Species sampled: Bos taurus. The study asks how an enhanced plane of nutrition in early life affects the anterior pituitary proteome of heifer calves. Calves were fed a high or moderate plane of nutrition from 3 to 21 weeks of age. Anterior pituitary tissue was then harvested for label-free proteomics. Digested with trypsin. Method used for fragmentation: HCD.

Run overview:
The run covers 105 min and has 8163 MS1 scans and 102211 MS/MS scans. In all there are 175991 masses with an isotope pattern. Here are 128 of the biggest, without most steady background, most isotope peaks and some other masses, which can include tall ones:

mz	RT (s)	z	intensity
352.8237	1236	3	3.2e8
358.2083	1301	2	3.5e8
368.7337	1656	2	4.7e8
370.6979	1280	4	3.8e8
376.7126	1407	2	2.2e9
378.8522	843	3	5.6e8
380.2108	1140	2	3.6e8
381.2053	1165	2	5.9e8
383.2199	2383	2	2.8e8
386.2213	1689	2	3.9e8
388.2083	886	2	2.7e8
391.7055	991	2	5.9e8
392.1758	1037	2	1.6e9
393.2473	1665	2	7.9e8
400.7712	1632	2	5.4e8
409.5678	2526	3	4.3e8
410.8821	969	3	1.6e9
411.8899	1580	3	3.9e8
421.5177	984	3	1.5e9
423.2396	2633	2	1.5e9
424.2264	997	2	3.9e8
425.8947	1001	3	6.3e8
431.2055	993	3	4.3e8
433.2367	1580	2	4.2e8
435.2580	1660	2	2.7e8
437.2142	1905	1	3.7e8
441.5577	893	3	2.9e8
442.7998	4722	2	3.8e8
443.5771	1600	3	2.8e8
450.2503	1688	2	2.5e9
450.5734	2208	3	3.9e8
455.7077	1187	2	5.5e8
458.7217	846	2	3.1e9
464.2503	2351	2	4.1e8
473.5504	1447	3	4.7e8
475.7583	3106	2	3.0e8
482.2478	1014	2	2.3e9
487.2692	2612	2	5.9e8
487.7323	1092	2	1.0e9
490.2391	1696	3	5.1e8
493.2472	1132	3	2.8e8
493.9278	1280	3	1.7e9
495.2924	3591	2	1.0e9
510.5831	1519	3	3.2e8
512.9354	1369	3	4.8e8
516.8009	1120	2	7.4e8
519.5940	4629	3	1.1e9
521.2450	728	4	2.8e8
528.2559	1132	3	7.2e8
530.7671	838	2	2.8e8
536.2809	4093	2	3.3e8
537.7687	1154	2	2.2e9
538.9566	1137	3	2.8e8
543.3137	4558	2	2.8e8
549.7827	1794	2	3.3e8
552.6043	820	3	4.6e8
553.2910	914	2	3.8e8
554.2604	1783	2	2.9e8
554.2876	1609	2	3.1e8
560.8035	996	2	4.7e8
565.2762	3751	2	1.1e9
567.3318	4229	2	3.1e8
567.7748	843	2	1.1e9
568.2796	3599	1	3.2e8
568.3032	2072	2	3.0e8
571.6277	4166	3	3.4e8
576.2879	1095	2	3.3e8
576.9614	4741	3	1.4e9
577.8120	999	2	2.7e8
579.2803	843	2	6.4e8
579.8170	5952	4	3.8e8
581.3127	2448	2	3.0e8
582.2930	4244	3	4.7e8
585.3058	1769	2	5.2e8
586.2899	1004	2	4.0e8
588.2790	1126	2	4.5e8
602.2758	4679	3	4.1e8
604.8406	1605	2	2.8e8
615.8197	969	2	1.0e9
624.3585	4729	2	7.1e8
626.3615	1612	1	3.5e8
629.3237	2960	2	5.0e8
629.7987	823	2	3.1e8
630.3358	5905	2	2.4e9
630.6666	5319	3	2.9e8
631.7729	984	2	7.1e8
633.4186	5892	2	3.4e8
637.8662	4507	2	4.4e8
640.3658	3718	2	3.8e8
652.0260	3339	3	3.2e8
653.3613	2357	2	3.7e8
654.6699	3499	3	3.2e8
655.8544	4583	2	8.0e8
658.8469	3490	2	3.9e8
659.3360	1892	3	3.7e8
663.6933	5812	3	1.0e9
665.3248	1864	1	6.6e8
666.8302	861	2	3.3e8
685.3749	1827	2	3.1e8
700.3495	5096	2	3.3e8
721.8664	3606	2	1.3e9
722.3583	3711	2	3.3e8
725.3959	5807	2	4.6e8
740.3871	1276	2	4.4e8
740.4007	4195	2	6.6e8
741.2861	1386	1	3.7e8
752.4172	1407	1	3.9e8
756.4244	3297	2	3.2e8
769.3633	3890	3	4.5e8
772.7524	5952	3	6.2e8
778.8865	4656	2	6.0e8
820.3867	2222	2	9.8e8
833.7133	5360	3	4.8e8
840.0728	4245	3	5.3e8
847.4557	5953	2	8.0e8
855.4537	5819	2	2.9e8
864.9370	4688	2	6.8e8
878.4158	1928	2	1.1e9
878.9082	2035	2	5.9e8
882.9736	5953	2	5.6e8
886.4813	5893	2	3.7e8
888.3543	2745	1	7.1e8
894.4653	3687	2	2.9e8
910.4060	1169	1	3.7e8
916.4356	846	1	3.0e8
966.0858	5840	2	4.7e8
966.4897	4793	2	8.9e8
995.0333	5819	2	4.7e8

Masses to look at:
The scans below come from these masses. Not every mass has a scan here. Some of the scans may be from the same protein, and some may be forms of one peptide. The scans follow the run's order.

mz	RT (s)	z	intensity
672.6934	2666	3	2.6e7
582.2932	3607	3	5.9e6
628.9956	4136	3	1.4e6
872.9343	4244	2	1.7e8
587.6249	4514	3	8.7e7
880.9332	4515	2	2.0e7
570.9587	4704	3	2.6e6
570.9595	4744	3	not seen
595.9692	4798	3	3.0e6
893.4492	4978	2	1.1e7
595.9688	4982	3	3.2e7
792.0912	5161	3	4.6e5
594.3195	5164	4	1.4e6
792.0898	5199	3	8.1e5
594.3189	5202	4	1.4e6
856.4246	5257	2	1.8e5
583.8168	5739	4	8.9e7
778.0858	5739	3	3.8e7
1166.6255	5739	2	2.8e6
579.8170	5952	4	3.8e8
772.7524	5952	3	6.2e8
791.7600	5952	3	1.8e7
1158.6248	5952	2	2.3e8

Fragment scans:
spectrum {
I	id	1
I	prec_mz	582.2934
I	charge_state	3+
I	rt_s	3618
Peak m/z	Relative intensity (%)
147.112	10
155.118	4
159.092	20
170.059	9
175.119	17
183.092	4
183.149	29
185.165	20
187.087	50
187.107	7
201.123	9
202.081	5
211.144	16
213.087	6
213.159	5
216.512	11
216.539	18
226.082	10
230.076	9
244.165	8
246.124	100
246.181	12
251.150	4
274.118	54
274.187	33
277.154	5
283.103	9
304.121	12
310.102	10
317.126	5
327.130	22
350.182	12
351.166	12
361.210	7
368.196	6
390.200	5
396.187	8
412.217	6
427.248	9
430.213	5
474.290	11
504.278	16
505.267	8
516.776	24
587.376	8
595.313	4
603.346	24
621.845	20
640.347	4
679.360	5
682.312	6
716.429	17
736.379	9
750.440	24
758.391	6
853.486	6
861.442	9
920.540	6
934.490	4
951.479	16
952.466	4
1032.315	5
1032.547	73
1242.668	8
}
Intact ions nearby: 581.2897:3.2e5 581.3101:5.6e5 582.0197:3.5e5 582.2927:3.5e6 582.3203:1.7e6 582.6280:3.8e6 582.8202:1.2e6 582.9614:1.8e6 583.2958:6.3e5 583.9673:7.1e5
Assignments: no assignments
Suggested sequence: no reliable match

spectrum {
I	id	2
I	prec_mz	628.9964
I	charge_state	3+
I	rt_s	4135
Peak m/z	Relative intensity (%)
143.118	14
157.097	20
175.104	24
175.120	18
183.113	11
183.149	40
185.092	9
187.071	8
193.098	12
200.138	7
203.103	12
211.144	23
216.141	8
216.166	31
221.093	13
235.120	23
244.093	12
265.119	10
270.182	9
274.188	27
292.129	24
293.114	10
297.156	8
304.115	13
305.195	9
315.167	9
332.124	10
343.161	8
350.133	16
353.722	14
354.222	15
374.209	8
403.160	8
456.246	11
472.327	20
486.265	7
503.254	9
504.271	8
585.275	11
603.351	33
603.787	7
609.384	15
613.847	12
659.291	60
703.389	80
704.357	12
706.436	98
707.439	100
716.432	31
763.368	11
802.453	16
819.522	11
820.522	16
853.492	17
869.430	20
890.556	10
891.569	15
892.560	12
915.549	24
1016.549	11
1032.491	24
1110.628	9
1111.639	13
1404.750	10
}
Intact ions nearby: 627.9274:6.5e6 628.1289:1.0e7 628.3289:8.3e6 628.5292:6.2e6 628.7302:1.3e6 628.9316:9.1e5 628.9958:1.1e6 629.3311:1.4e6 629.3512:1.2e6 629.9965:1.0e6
Assignments: 175.120 y1, 274.188 y2, 374.209 int. PLY, 486.265 y4-H2O, 504.271 y4, 585.275 b9(2+), 603.351 y5, 613.847 y10(2+), 659.291 b5, 716.432 y6, 853.492 y7, 869.430 b7, 1016.549 y8, 1032.491 b8, 1111.639 y9-H2O
Suggested sequence: RSWNDPLYHLVTEVR (0.99)

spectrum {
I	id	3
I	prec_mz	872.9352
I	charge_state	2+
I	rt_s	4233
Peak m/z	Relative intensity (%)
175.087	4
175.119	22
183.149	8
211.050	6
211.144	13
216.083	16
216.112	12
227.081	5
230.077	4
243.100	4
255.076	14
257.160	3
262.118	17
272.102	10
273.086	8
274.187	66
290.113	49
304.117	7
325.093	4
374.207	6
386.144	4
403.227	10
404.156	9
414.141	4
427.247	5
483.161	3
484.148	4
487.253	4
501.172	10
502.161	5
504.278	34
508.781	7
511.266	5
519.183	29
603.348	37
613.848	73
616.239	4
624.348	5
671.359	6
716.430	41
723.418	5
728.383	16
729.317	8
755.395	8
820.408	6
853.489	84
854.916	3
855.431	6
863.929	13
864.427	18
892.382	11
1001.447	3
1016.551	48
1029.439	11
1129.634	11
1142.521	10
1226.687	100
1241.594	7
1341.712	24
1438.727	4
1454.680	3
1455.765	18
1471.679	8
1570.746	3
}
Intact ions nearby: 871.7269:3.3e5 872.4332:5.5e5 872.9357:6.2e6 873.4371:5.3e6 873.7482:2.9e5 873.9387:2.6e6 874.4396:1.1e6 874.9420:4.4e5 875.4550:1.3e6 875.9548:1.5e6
Against scan 2, this peptide measures about 140.11 Da lighter. Shared peaks include scan 2's y1, y2, y4, y5, y6, y7, y8 and y10(2+). Moved by the same mass: that scan's b5 to 519.183 (b4 here), b7 to 729.317 (b6 here), b8 to 892.382 (b7 here).
Assignments: 175.119 y1, 183.149 int. PL-CO, 211.144 int. PL, 230.077 int. ND, 257.160 y2-NH3, 262.118 a2, 272.102 b2-H2O, 274.187 y2, 290.113 b2, 374.207 int. PLY, 386.144 b3-H2O, 403.227 y3, 404.156 b3, 427.247 y7(2+), 487.253 y4-NH3, 501.172 b4-H2O, 502.161 b4-NH3, 504.278 y4, 508.781 y8(2+), 511.266 int. PLYH, 519.183 b4, 603.348 y5, 613.848 y10(2+), 616.239 b5, 624.348 int. PLYHL, 671.359 y11(2+), 716.430 y6, 723.418 int. PLYHLV, 728.383 y12(2+), 729.317 b6, 820.408 y13-H2O(2+), 853.489 y7, 863.929 p-H2O(2+), 864.427 p-NH3(2+), 892.382 b7, 1001.447 a8, 1016.551 y8, 1029.439 b8, 1129.634 y9, 1142.521 b9, 1226.687 y10, 1241.594 b10, 1341.712 y11, 1438.727 y12-NH3, 1455.765 y12, 1471.679 b12, 1570.746 b13
Suggested sequence: SW[Oxidation]NDPLYHLVTEVR (0.75)

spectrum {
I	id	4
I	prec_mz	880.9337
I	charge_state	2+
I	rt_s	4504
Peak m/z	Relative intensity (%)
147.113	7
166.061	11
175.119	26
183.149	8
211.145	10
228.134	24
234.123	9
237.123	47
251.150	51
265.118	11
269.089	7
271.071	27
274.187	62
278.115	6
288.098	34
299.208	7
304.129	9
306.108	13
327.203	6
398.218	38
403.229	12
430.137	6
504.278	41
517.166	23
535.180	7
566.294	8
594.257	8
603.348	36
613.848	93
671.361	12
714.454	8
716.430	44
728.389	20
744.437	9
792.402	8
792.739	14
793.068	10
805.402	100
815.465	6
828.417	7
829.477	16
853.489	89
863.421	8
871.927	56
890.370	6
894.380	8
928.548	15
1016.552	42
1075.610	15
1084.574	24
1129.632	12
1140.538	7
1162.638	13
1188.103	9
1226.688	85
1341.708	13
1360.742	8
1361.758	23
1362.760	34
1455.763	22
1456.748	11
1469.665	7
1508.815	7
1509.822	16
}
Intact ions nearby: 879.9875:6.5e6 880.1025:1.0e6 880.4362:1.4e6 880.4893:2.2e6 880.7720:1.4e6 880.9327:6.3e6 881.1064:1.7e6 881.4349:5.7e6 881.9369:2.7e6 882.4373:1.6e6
Compared with scan 2, this peptide measures about 124.11 Da lighter. The peaks in common include that scan's y1, y2, y4, y5, y6, y7, y8 and y10(2+). Moved by the same mass: scan 2's b5 to 535.180 (b4 here).
Assignments: 175.119 y1, 183.149 int. PL-CO, 211.145 int. PL, 251.150 int. HL, 274.187 y2, 278.115 a2, 288.098 b2-H2O, 306.108 b2, 403.229 y3, 504.278 y4, 517.166 b4-H2O, 535.180 b4, 603.348 y5, 613.848 y10(2+), 671.361 y11(2+), 716.430 y6, 728.389 y12(2+), 828.417 y13-H2O(2+), 853.489 y7, 871.927 p-H2O(2+), 890.370 b7-H2O, 1016.552 y8, 1129.632 y9, 1226.688 y10, 1341.708 y11, 1455.763 y12, 1469.665 b12-H2O
Suggested sequence: SW[Dioxidation]NDPLYHLVTEVR (0.90)

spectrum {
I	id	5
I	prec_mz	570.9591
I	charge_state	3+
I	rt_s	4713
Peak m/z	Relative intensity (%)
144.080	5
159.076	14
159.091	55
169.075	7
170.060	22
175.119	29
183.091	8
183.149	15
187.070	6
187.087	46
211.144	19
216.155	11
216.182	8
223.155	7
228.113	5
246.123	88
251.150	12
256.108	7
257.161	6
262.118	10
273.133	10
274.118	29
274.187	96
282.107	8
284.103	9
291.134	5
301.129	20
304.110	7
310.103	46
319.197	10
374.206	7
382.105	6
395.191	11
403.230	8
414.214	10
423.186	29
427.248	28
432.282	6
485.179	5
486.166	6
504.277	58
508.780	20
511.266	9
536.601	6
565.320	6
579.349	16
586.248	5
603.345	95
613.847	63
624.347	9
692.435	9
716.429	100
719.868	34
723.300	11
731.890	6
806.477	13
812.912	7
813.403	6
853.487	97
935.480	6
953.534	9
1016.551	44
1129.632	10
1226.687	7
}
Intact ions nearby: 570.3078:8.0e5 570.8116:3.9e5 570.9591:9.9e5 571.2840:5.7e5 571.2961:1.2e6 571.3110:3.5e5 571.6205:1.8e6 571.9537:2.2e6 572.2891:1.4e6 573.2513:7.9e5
Relative to scan 4, the neutral mass is about 50.00 Da lighter. The peaks in common include scan 4's y4, y5, y6, y7, y8, y9, y10 and y10(2+). Shifted by that mass: scan 4's b4 to 485.179.
Assignments: 159.091 imm. W, 175.119 y1, 183.149 int. PL-CO, 211.144 int. PL, 223.155 int. HL-CO, 246.123 a2, 251.150 int. HL, 256.108 b2-H2O, 257.161 y2-NH3, 273.133 int. WN-CO, 274.118 b2, 274.187 y2, 301.129 int. WN, 374.206 int. PLY, 403.230 y3, 414.214 int. LYH, 427.248 y7(2+), 485.179 b4, 504.277 y4, 508.780 y8(2+), 511.266 int. PLYH, 565.320 y9(2+), 603.345 y5, 613.847 y10(2+), 624.347 int. PLYHL, 716.429 y6, 853.487 y7, 1016.551 y8, 1129.632 y9, 1226.687 y10
Suggested sequence: SWND[Dehydrated]PLYHLVTEVR (0.80); or S[Dehydrated]WNDPLYHLVTEVR (0.05)
Positional isomers that this scan does not fully resolve.

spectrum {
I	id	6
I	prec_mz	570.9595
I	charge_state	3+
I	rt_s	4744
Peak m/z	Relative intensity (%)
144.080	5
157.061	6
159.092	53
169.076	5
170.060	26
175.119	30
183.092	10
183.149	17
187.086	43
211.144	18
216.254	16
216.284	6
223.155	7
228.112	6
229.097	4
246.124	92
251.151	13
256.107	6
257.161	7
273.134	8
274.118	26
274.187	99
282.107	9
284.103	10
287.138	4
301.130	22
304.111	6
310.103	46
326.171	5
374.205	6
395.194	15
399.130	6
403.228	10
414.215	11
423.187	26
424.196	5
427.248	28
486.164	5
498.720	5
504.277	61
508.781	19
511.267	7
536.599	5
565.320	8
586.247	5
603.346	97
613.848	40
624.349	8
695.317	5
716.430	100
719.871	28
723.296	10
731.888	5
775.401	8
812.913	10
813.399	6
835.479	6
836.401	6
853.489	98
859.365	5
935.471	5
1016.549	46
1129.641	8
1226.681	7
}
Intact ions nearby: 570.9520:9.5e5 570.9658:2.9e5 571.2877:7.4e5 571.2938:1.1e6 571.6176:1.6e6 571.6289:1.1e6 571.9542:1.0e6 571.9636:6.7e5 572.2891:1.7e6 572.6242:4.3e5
Relative to scan 4, this peptide measures about 50.00 Da lighter. Recurring here: scan 4's y4, y5, y6, y7, y8, y9, y10 and y10(2+).
Assignments: 159.092 imm. W, 175.119 y1, 183.149 int. PL-CO, 211.144 int. PL, 223.155 int. HL-CO, 246.124 a2, 251.151 int. HL, 256.107 b2-H2O, 257.161 y2-NH3, 273.134 int. WN-CO, 274.118 b2, 274.187 y2, 301.130 int. WN, 374.205 int. PLY, 403.228 y3, 414.215 int. LYH, 427.248 y7(2+), 504.277 y4, 508.781 y8(2+), 511.267 int. PLYH, 565.320 y9(2+), 603.346 y5, 613.848 y10(2+), 624.349 int. PLYHL, 695.317 b6, 716.430 y6, 835.479 y7-H2O, 853.489 y7, 1016.549 y8, 1129.641 y9, 1226.681 y10
Suggested sequence: SWND[Dehydrated]PLYHLVTEVR (0.85); or S[Dehydrated]WNDPLYHLVTEVR (0.05)
Positional isomers that this scan does not fully resolve.

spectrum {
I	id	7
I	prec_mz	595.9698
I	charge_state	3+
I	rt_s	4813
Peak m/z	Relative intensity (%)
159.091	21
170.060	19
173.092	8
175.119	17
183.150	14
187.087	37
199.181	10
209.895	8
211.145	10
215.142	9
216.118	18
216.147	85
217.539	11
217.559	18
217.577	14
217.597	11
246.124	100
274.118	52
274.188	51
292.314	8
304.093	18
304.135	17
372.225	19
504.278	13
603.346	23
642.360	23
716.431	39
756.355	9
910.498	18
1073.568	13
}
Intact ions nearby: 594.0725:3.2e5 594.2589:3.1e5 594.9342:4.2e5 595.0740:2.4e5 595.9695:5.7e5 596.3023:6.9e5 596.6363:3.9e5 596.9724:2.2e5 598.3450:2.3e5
Compared with scan 4, this peptide measures about 25.03 Da heavier. The peaks in common include that scan's y1, y2, y4, y5 and y6.
Assignments: 159.091 imm. W, 175.119 y1, 183.150 int. PL-CO, 211.145 int. PL, 246.124 a2, 274.118 b2, 274.188 y2, 504.278 y4, 603.346 y5, 642.360 y10(2+), 716.431 y6, 1073.568 y8
Suggested sequence: SWNDPLYH[Carbamidomethyl]LVTEVR (0.75)

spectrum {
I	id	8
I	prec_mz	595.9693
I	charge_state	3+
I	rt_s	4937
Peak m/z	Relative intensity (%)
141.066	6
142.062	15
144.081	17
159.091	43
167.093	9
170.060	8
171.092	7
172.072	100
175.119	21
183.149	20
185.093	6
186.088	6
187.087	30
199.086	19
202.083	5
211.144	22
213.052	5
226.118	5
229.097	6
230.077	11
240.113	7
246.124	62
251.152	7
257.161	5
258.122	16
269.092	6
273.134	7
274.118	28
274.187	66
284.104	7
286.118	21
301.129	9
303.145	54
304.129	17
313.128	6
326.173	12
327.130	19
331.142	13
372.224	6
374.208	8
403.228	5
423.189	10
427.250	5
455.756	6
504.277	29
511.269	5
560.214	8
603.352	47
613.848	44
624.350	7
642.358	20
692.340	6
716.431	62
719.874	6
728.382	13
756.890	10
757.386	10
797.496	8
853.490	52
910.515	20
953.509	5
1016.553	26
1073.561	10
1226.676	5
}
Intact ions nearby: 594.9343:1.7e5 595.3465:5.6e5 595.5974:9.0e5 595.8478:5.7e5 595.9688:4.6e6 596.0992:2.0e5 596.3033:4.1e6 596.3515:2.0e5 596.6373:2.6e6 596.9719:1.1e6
Against scan 4, the neutral mass is about 25.03 Da heavier. Shared peaks include scan 4's y4, y5, y6, y7, y8, y10, y10(2+) and y12(2+). Shifted by that mass: scan 4's b2 to 331.142, b4 to 560.214.
Assignments: 159.091 imm. W, 175.119 y1, 183.149 int. PL-CO, 202.083 int. ND-CO, 211.144 int. PL, 230.077 int. ND, 251.152 int. HL, 257.161 y2-NH3, 273.134 int. WN-CO, 274.187 y2, 301.129 int. WN, 303.145 a2, 313.128 b2-H2O, 326.173 int. DPL, 327.130 int. NDP, 331.142 b2, 374.208 int. PLY, 403.228 y3, 427.250 y7(2+), 504.277 y4, 511.269 int. PLYH, 560.214 b4, 603.352 y5, 613.848 y10(2+), 624.350 int. PLYHL, 692.340 b11(2+), 716.431 y6, 719.874 y12-NH3(2+), 728.382 y12(2+), 853.490 y7, 1016.553 y8, 1226.676 y10
Suggested sequence: [Carbamidomethyl]-SWNDPLYHLVTEVR (0.75)

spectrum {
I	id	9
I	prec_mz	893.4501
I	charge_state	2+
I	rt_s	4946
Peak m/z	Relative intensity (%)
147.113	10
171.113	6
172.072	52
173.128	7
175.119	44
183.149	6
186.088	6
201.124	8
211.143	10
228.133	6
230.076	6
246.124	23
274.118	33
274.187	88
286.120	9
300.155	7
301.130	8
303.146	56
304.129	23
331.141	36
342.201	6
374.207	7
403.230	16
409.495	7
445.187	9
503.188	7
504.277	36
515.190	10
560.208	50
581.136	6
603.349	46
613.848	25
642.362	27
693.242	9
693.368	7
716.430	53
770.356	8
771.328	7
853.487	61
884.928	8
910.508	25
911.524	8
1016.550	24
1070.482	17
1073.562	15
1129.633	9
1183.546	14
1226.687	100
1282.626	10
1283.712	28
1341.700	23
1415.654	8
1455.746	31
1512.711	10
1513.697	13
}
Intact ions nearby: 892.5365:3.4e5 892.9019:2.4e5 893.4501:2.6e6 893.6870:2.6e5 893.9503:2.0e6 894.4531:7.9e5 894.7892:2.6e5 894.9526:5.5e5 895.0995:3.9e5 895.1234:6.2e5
Compared with scan 4, this peptide measures about 25.03 Da heavier. Recurring here: that scan's y6, y7, y8, y9, y10, y10(2+), y11 and y12. Shifted by that mass: that scan's b2 to 331.141, b4 to 560.208.
Assignments: 173.128 int. VT-CO, 175.119 y1, 183.149 int. PL-CO, 201.124 int. VT, 211.143 int. PL, 230.076 int. ND, 274.187 y2, 301.130 int. WN, 303.146 a2, 331.141 b2, 374.207 int. PLY, 403.230 y3, 445.187 b3, 504.277 y4, 560.208 b4, 603.349 y5, 613.848 y10(2+), 716.430 y6, 853.487 y7, 884.928 p-NH3(2+), 1016.550 y8, 1129.633 y9, 1183.546 b9, 1226.687 y10, 1282.626 b10, 1341.700 y11, 1455.746 y12, 1512.711 b12
Suggested sequence: [Carbamidomethyl]-SWNDPLYHLVTEVR (0.70)

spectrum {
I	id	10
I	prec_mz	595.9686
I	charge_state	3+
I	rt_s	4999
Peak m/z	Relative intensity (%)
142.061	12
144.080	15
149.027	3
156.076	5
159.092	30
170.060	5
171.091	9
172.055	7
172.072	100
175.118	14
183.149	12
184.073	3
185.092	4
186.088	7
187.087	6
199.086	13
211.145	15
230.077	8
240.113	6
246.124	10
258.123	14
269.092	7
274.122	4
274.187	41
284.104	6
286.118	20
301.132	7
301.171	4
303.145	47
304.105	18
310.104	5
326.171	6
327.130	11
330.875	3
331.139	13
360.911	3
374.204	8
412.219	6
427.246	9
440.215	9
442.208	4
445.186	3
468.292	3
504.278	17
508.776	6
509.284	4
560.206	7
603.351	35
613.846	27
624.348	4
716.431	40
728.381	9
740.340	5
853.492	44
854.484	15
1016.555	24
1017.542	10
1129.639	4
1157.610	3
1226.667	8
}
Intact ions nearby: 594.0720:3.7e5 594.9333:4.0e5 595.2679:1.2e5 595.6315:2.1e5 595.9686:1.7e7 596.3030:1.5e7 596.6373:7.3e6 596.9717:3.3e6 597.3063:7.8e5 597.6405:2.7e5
Relative to scan 4, the neutral mass is about 25.03 Da heavier. Shared peaks include scan 4's y5, y6, y7, y8, y9, y10, y10(2+) and y12(2+). Shifted by that mass: scan 4's b2 to 331.139, b4 to 560.206.
Assignments: 159.092 imm. W, 175.118 y1, 183.149 int. PL-CO, 211.145 int. PL, 230.077 int. ND, 274.187 y2, 301.132 int. WN, 303.145 a2, 326.171 int. DPL, 327.130 int. NDP, 331.139 b2, 374.204 int. PLY, 427.246 y7(2+), 440.215 int. NDPL, 445.186 b3, 504.278 y4, 508.776 y8(2+), 560.206 b4, 603.351 y5, 613.846 y10(2+), 624.348 int. PLYHL, 716.431 y6, 728.381 y12(2+), 853.492 y7, 1016.555 y8, 1129.639 y9, 1226.667 y10
Suggested sequence: [Carbamidomethyl]-SWNDPLYHLVTEVR (0.70)

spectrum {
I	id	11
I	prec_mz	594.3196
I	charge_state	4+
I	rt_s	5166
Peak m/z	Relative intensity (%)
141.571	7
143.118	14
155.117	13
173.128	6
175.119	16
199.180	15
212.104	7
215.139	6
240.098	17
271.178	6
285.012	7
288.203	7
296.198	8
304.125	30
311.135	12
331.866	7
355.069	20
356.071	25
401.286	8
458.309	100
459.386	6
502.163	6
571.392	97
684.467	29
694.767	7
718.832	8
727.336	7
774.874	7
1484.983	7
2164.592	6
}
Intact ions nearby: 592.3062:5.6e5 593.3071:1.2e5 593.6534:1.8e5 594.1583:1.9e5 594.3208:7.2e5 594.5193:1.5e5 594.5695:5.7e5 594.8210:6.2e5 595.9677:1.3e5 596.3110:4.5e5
Assignments: 175.119 y1, 271.178 y2-NH3, 288.203 y2, 401.286 y3, 458.309 y4, 571.392 y5
Suggested sequence: [Acetyl]-EQAQQTHHEVLM[Oxidation]SLILGLLR (0.90)

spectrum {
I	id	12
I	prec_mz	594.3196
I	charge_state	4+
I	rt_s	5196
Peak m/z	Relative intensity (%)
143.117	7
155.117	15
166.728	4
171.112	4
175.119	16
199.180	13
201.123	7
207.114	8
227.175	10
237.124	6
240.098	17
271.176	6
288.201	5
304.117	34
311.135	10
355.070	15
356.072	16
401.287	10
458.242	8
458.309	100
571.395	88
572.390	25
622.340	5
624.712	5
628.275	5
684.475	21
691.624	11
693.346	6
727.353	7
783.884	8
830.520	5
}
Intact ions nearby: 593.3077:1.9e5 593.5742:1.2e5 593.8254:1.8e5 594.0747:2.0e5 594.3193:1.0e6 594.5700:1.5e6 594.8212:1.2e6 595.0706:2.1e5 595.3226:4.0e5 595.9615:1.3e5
Same precursor as scan 11. Recurring here: that scan's y1, y2, y3, y4 and y5.
Assignments: 143.117 int. LG-CO, 171.112 int. LG, 175.119 y1, 199.180 int. LI-CO, 201.123 int. SL, 227.175 int. LI, 271.176 y2-NH3, 288.201 y2, 401.287 y3, 458.309 y4, 571.395 y5, 684.475 y6
Suggested sequence: [Acetyl]-EQAQQTHHEVLM[Oxidation]SLILGLLR (0.90)

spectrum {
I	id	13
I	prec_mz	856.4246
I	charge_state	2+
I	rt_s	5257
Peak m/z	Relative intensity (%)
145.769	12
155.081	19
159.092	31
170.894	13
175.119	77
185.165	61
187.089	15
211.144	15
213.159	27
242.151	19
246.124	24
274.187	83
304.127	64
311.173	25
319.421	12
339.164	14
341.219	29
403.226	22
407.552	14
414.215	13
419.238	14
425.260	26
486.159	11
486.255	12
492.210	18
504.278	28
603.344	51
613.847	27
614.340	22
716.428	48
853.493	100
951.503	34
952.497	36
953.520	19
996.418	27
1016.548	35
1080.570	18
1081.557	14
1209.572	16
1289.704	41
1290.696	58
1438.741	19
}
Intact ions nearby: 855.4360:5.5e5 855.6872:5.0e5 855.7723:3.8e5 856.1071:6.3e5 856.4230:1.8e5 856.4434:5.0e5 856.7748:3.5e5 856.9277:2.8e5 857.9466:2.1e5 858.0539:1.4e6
Compared with scan 6, this peptide measures about 0.98 Da heavier. Recurring here: that scan's y2, y3, y4, y5, y6, y7, y8 and y10(2+).
Assignments: 159.092 imm. W, 175.119 y1, 185.165 int. LV-CO, 211.144 int. PL, 213.159 int. LV, 246.124 a2, 274.187 y2, 403.226 y3, 414.215 int. LYH, 486.159 b4, 504.278 y4, 603.344 y5, 613.847 y10(2+), 716.428 y6, 853.493 y7, 996.418 b8, 1016.548 y8, 1438.741 y12
Suggested sequence: SWN[Ammonia-loss]DPLYHLVTEVR (0.70)

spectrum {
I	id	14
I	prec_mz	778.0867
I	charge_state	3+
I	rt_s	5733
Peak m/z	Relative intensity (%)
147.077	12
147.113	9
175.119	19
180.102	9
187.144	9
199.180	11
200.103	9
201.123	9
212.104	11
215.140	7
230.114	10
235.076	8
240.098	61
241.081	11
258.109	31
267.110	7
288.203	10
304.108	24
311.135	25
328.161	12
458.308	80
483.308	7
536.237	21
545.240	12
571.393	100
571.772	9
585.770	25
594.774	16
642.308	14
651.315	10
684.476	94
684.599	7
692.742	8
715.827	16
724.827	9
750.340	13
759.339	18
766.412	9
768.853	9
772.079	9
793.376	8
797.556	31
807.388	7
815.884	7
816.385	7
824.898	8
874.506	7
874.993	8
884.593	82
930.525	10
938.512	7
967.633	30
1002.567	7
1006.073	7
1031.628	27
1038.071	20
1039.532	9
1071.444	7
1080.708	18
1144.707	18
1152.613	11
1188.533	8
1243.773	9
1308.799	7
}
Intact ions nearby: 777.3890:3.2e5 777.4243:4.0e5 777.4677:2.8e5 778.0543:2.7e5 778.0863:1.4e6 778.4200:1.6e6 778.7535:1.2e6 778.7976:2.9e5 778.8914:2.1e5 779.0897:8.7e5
Relative to scan 11, this peptide measures about 42.01 Da lighter. Recurring here: scan 11's y1, y2, y4 and y5.
Assignments: 175.119 y1, 200.103 int. QA, 201.123 int. SL, 230.114 a2, 235.076 int. M[Oxidation]S, 240.098 b2-H2O, 241.081 b2-NH3, 258.109 b2, 267.110 int. HE, 288.203 y2, 311.135 b3-H2O, 328.161 int. QAQ, 458.308 y4, 536.237 b9-H2O(2+), 545.240 b9(2+), 571.393 y5, 585.770 b10-H2O(2+), 594.774 b10(2+), 642.308 b11-H2O(2+), 651.315 b11(2+), 684.476 y6, 715.827 b12-H2O(2+), 724.827 b12(2+), 759.339 b13-H2O(2+), 772.079 p-H2O(3+), 797.556 y7, 815.884 b14-H2O(2+), 816.385 b14-NH3(2+), 824.898 b14(2+), 874.506 y15(2+), 884.593 y8, 938.512 y16(2+), 967.633 y9-CH4SO, 1002.567 y17(2+), 1006.073 y18-CH4SO(2+), 1031.628 y9, 1038.071 y18(2+), 1071.444 b9-H2O, 1080.708 y10-CH4SO, 1144.707 y10, 1188.533 b10, 1243.773 y11
Suggested sequence: EQAQQTHHEVLM[Oxidation]SLILGLLR (0.99)

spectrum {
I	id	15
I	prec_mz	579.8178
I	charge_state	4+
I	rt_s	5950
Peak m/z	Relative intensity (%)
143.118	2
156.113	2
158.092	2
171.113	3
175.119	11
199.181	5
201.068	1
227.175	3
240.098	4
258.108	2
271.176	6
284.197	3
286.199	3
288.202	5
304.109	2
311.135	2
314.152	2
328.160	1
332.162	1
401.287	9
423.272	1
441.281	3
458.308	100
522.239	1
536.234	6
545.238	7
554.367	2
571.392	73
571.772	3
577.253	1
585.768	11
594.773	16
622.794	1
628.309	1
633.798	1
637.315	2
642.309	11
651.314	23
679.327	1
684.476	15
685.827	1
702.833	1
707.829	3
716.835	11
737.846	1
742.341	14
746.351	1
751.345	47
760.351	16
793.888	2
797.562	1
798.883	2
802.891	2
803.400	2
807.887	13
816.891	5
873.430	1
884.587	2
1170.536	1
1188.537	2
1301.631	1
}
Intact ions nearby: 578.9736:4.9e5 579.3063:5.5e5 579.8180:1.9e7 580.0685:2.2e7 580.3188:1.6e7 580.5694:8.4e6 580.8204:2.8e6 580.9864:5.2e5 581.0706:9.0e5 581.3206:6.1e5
Compared with scan 14, the neutral mass is about 16.00 Da lighter. The peaks in common include that scan's b11(2+), y1, y2, y4, y5, y6, y7 and y8. Moved by the same mass, divided by the ion's charge: scan 14's b12(2+) to 716.835, b14(2+) to 816.891.
Assignments: 143.118 int. LG-CO, 158.092 y1-NH3, 171.113 int. LG, 175.119 y1, 199.181 int. LI-CO, 227.175 int. LI, 240.098 b2-H2O, 258.108 b2, 271.176 y2-NH3, 284.197 int. ILG, 286.199 y5(2+), 288.202 y2, 311.135 b3-H2O, 314.152 int. LMS-H2O, 328.160 int. QAQ, 332.162 int. LMS, 401.287 y3, 441.281 y4-NH3, 458.308 y4, 536.234 b9-H2O(2+), 545.238 b9(2+), 554.367 y5-NH3, 571.392 y5, 585.768 b10-H2O(2+), 594.773 b10(2+), 642.309 b11-H2O(2+), 651.314 b11(2+), 684.476 y6, 707.829 b12-H2O(2+), 716.835 b12(2+), 751.345 b13-H2O(2+), 760.351 b13(2+), 797.562 y7, 807.887 b14-H2O(2+), 816.891 b14(2+), 873.430 b15(2+), 884.587 y8, 1170.536 b10-H2O, 1188.537 b10, 1301.631 b11
Suggested sequence: EQAQQTHHEVLMSLILGLLR (0.99)

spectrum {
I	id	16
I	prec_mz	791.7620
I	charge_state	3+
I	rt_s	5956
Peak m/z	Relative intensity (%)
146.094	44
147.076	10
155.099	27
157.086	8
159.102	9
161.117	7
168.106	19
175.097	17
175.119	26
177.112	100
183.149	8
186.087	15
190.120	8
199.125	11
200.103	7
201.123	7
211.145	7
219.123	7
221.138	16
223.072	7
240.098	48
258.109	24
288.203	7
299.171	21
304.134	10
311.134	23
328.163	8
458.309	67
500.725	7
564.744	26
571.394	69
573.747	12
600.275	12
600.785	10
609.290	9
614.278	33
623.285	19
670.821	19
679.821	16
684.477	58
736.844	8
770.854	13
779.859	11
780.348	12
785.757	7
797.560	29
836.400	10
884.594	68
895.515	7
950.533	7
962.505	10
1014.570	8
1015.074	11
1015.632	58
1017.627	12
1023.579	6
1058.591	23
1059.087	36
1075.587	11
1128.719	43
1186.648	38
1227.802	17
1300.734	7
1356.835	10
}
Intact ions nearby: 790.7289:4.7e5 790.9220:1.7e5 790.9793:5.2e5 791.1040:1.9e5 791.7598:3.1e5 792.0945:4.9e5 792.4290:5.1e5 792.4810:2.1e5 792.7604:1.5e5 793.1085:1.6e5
Assignments: 175.119 y1, 200.103 int. QA, 201.123 int. SL, 240.098 b2-H2O, 258.109 b2, 288.203 y2, 311.134 b3-H2O, 328.163 int. QAQ, 458.309 y4, 564.744 b9-H2O(2+), 571.394 y5, 573.747 b9(2+), 614.278 b10-H2O(2+), 623.285 b10(2+), 670.821 b11-H2O(2+), 679.821 b11(2+), 684.477 y6, 779.859 b13-H2O(2+), 780.348 b13-NH3(2+), 785.757 p-H2O(3+), 797.560 y7, 836.400 b14-H2O(2+), 884.594 y8, 950.533 y16-NH3(2+), 1015.632 y9, 1058.591 y18(2+), 1059.087 y18(2+) M+1, 1128.719 y10, 1356.835 y12
Suggested sequence: EQAQQTH[Carbamidomethyl]HEVLMSLILGLLR (0.35); or EQAQQTHH[Carbamidomethyl]EVLMSLILGLLR (0.35)
Positional isomers that this scan does not fully resolve.

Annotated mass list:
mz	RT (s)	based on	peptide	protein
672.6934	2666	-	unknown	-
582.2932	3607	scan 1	unknown	-
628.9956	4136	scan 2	RSWNDPLYHLVTEVR	PRL
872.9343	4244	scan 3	SW[Oxidation]NDPLYHLVTEVR (uncertain)	PRL, if the peptide is right
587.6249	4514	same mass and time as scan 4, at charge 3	SW[Dioxidation]NDPLYHLVTEVR	PRL
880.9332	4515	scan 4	SW[Dioxidation]NDPLYHLVTEVR	PRL
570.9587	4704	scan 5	SWND[Dehydrated]PLYHLVTEVR (site uncertain)	PRL
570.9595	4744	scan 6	SWND[Dehydrated]PLYHLVTEVR (site uncertain)	PRL
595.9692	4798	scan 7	SWNDPLYH[Carbamidomethyl]LVTEVR (uncertain)	PRL, if the peptide is right
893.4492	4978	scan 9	[Carbamidomethyl]-SWNDPLYHLVTEVR (uncertain)	PRL, if the peptide is right
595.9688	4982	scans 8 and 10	[Carbamidomethyl]-SWNDPLYHLVTEVR (uncertain)	PRL, if the peptide is right
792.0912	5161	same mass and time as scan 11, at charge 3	[Acetyl]-EQAQQTHHEVLM[Oxidation]SLILGLLR	PRL
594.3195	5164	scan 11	[Acetyl]-EQAQQTHHEVLM[Oxidation]SLILGLLR	PRL
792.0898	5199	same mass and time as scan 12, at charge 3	[Acetyl]-EQAQQTHHEVLM[Oxidation]SLILGLLR	PRL
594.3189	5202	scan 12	[Acetyl]-EQAQQTHHEVLM[Oxidation]SLILGLLR	PRL
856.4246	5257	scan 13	SWN[Ammonia-loss]DPLYHLVTEVR (uncertain)	PRL, if the peptide is right
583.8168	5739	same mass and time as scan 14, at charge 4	EQAQQTHHEVLM[Oxidation]SLILGLLR	PRL
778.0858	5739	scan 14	EQAQQTHHEVLM[Oxidation]SLILGLLR	PRL
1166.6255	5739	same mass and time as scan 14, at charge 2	EQAQQTHHEVLM[Oxidation]SLILGLLR	PRL
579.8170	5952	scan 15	EQAQQTHHEVLMSLILGLLR	PRL
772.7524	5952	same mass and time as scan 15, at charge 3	EQAQQTHHEVLMSLILGLLR	PRL
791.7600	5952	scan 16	EQAQQTH[Carbamidomethyl]HEVLMSLILGLLR (only a guess)	PRL, if the peptide is right
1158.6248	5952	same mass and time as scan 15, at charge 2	EQAQQTHHEVLMSLILGLLR	PRL

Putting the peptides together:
- Scans 2, 4, 5, 6, 11, 12, 14 and 15: 3 peptides of Prolactin (PRL, P01239). These scans cover residues 100-133 of its 229 residues. Scans 3, 7, 8, 9, 10, 13 and 16 may belong here too.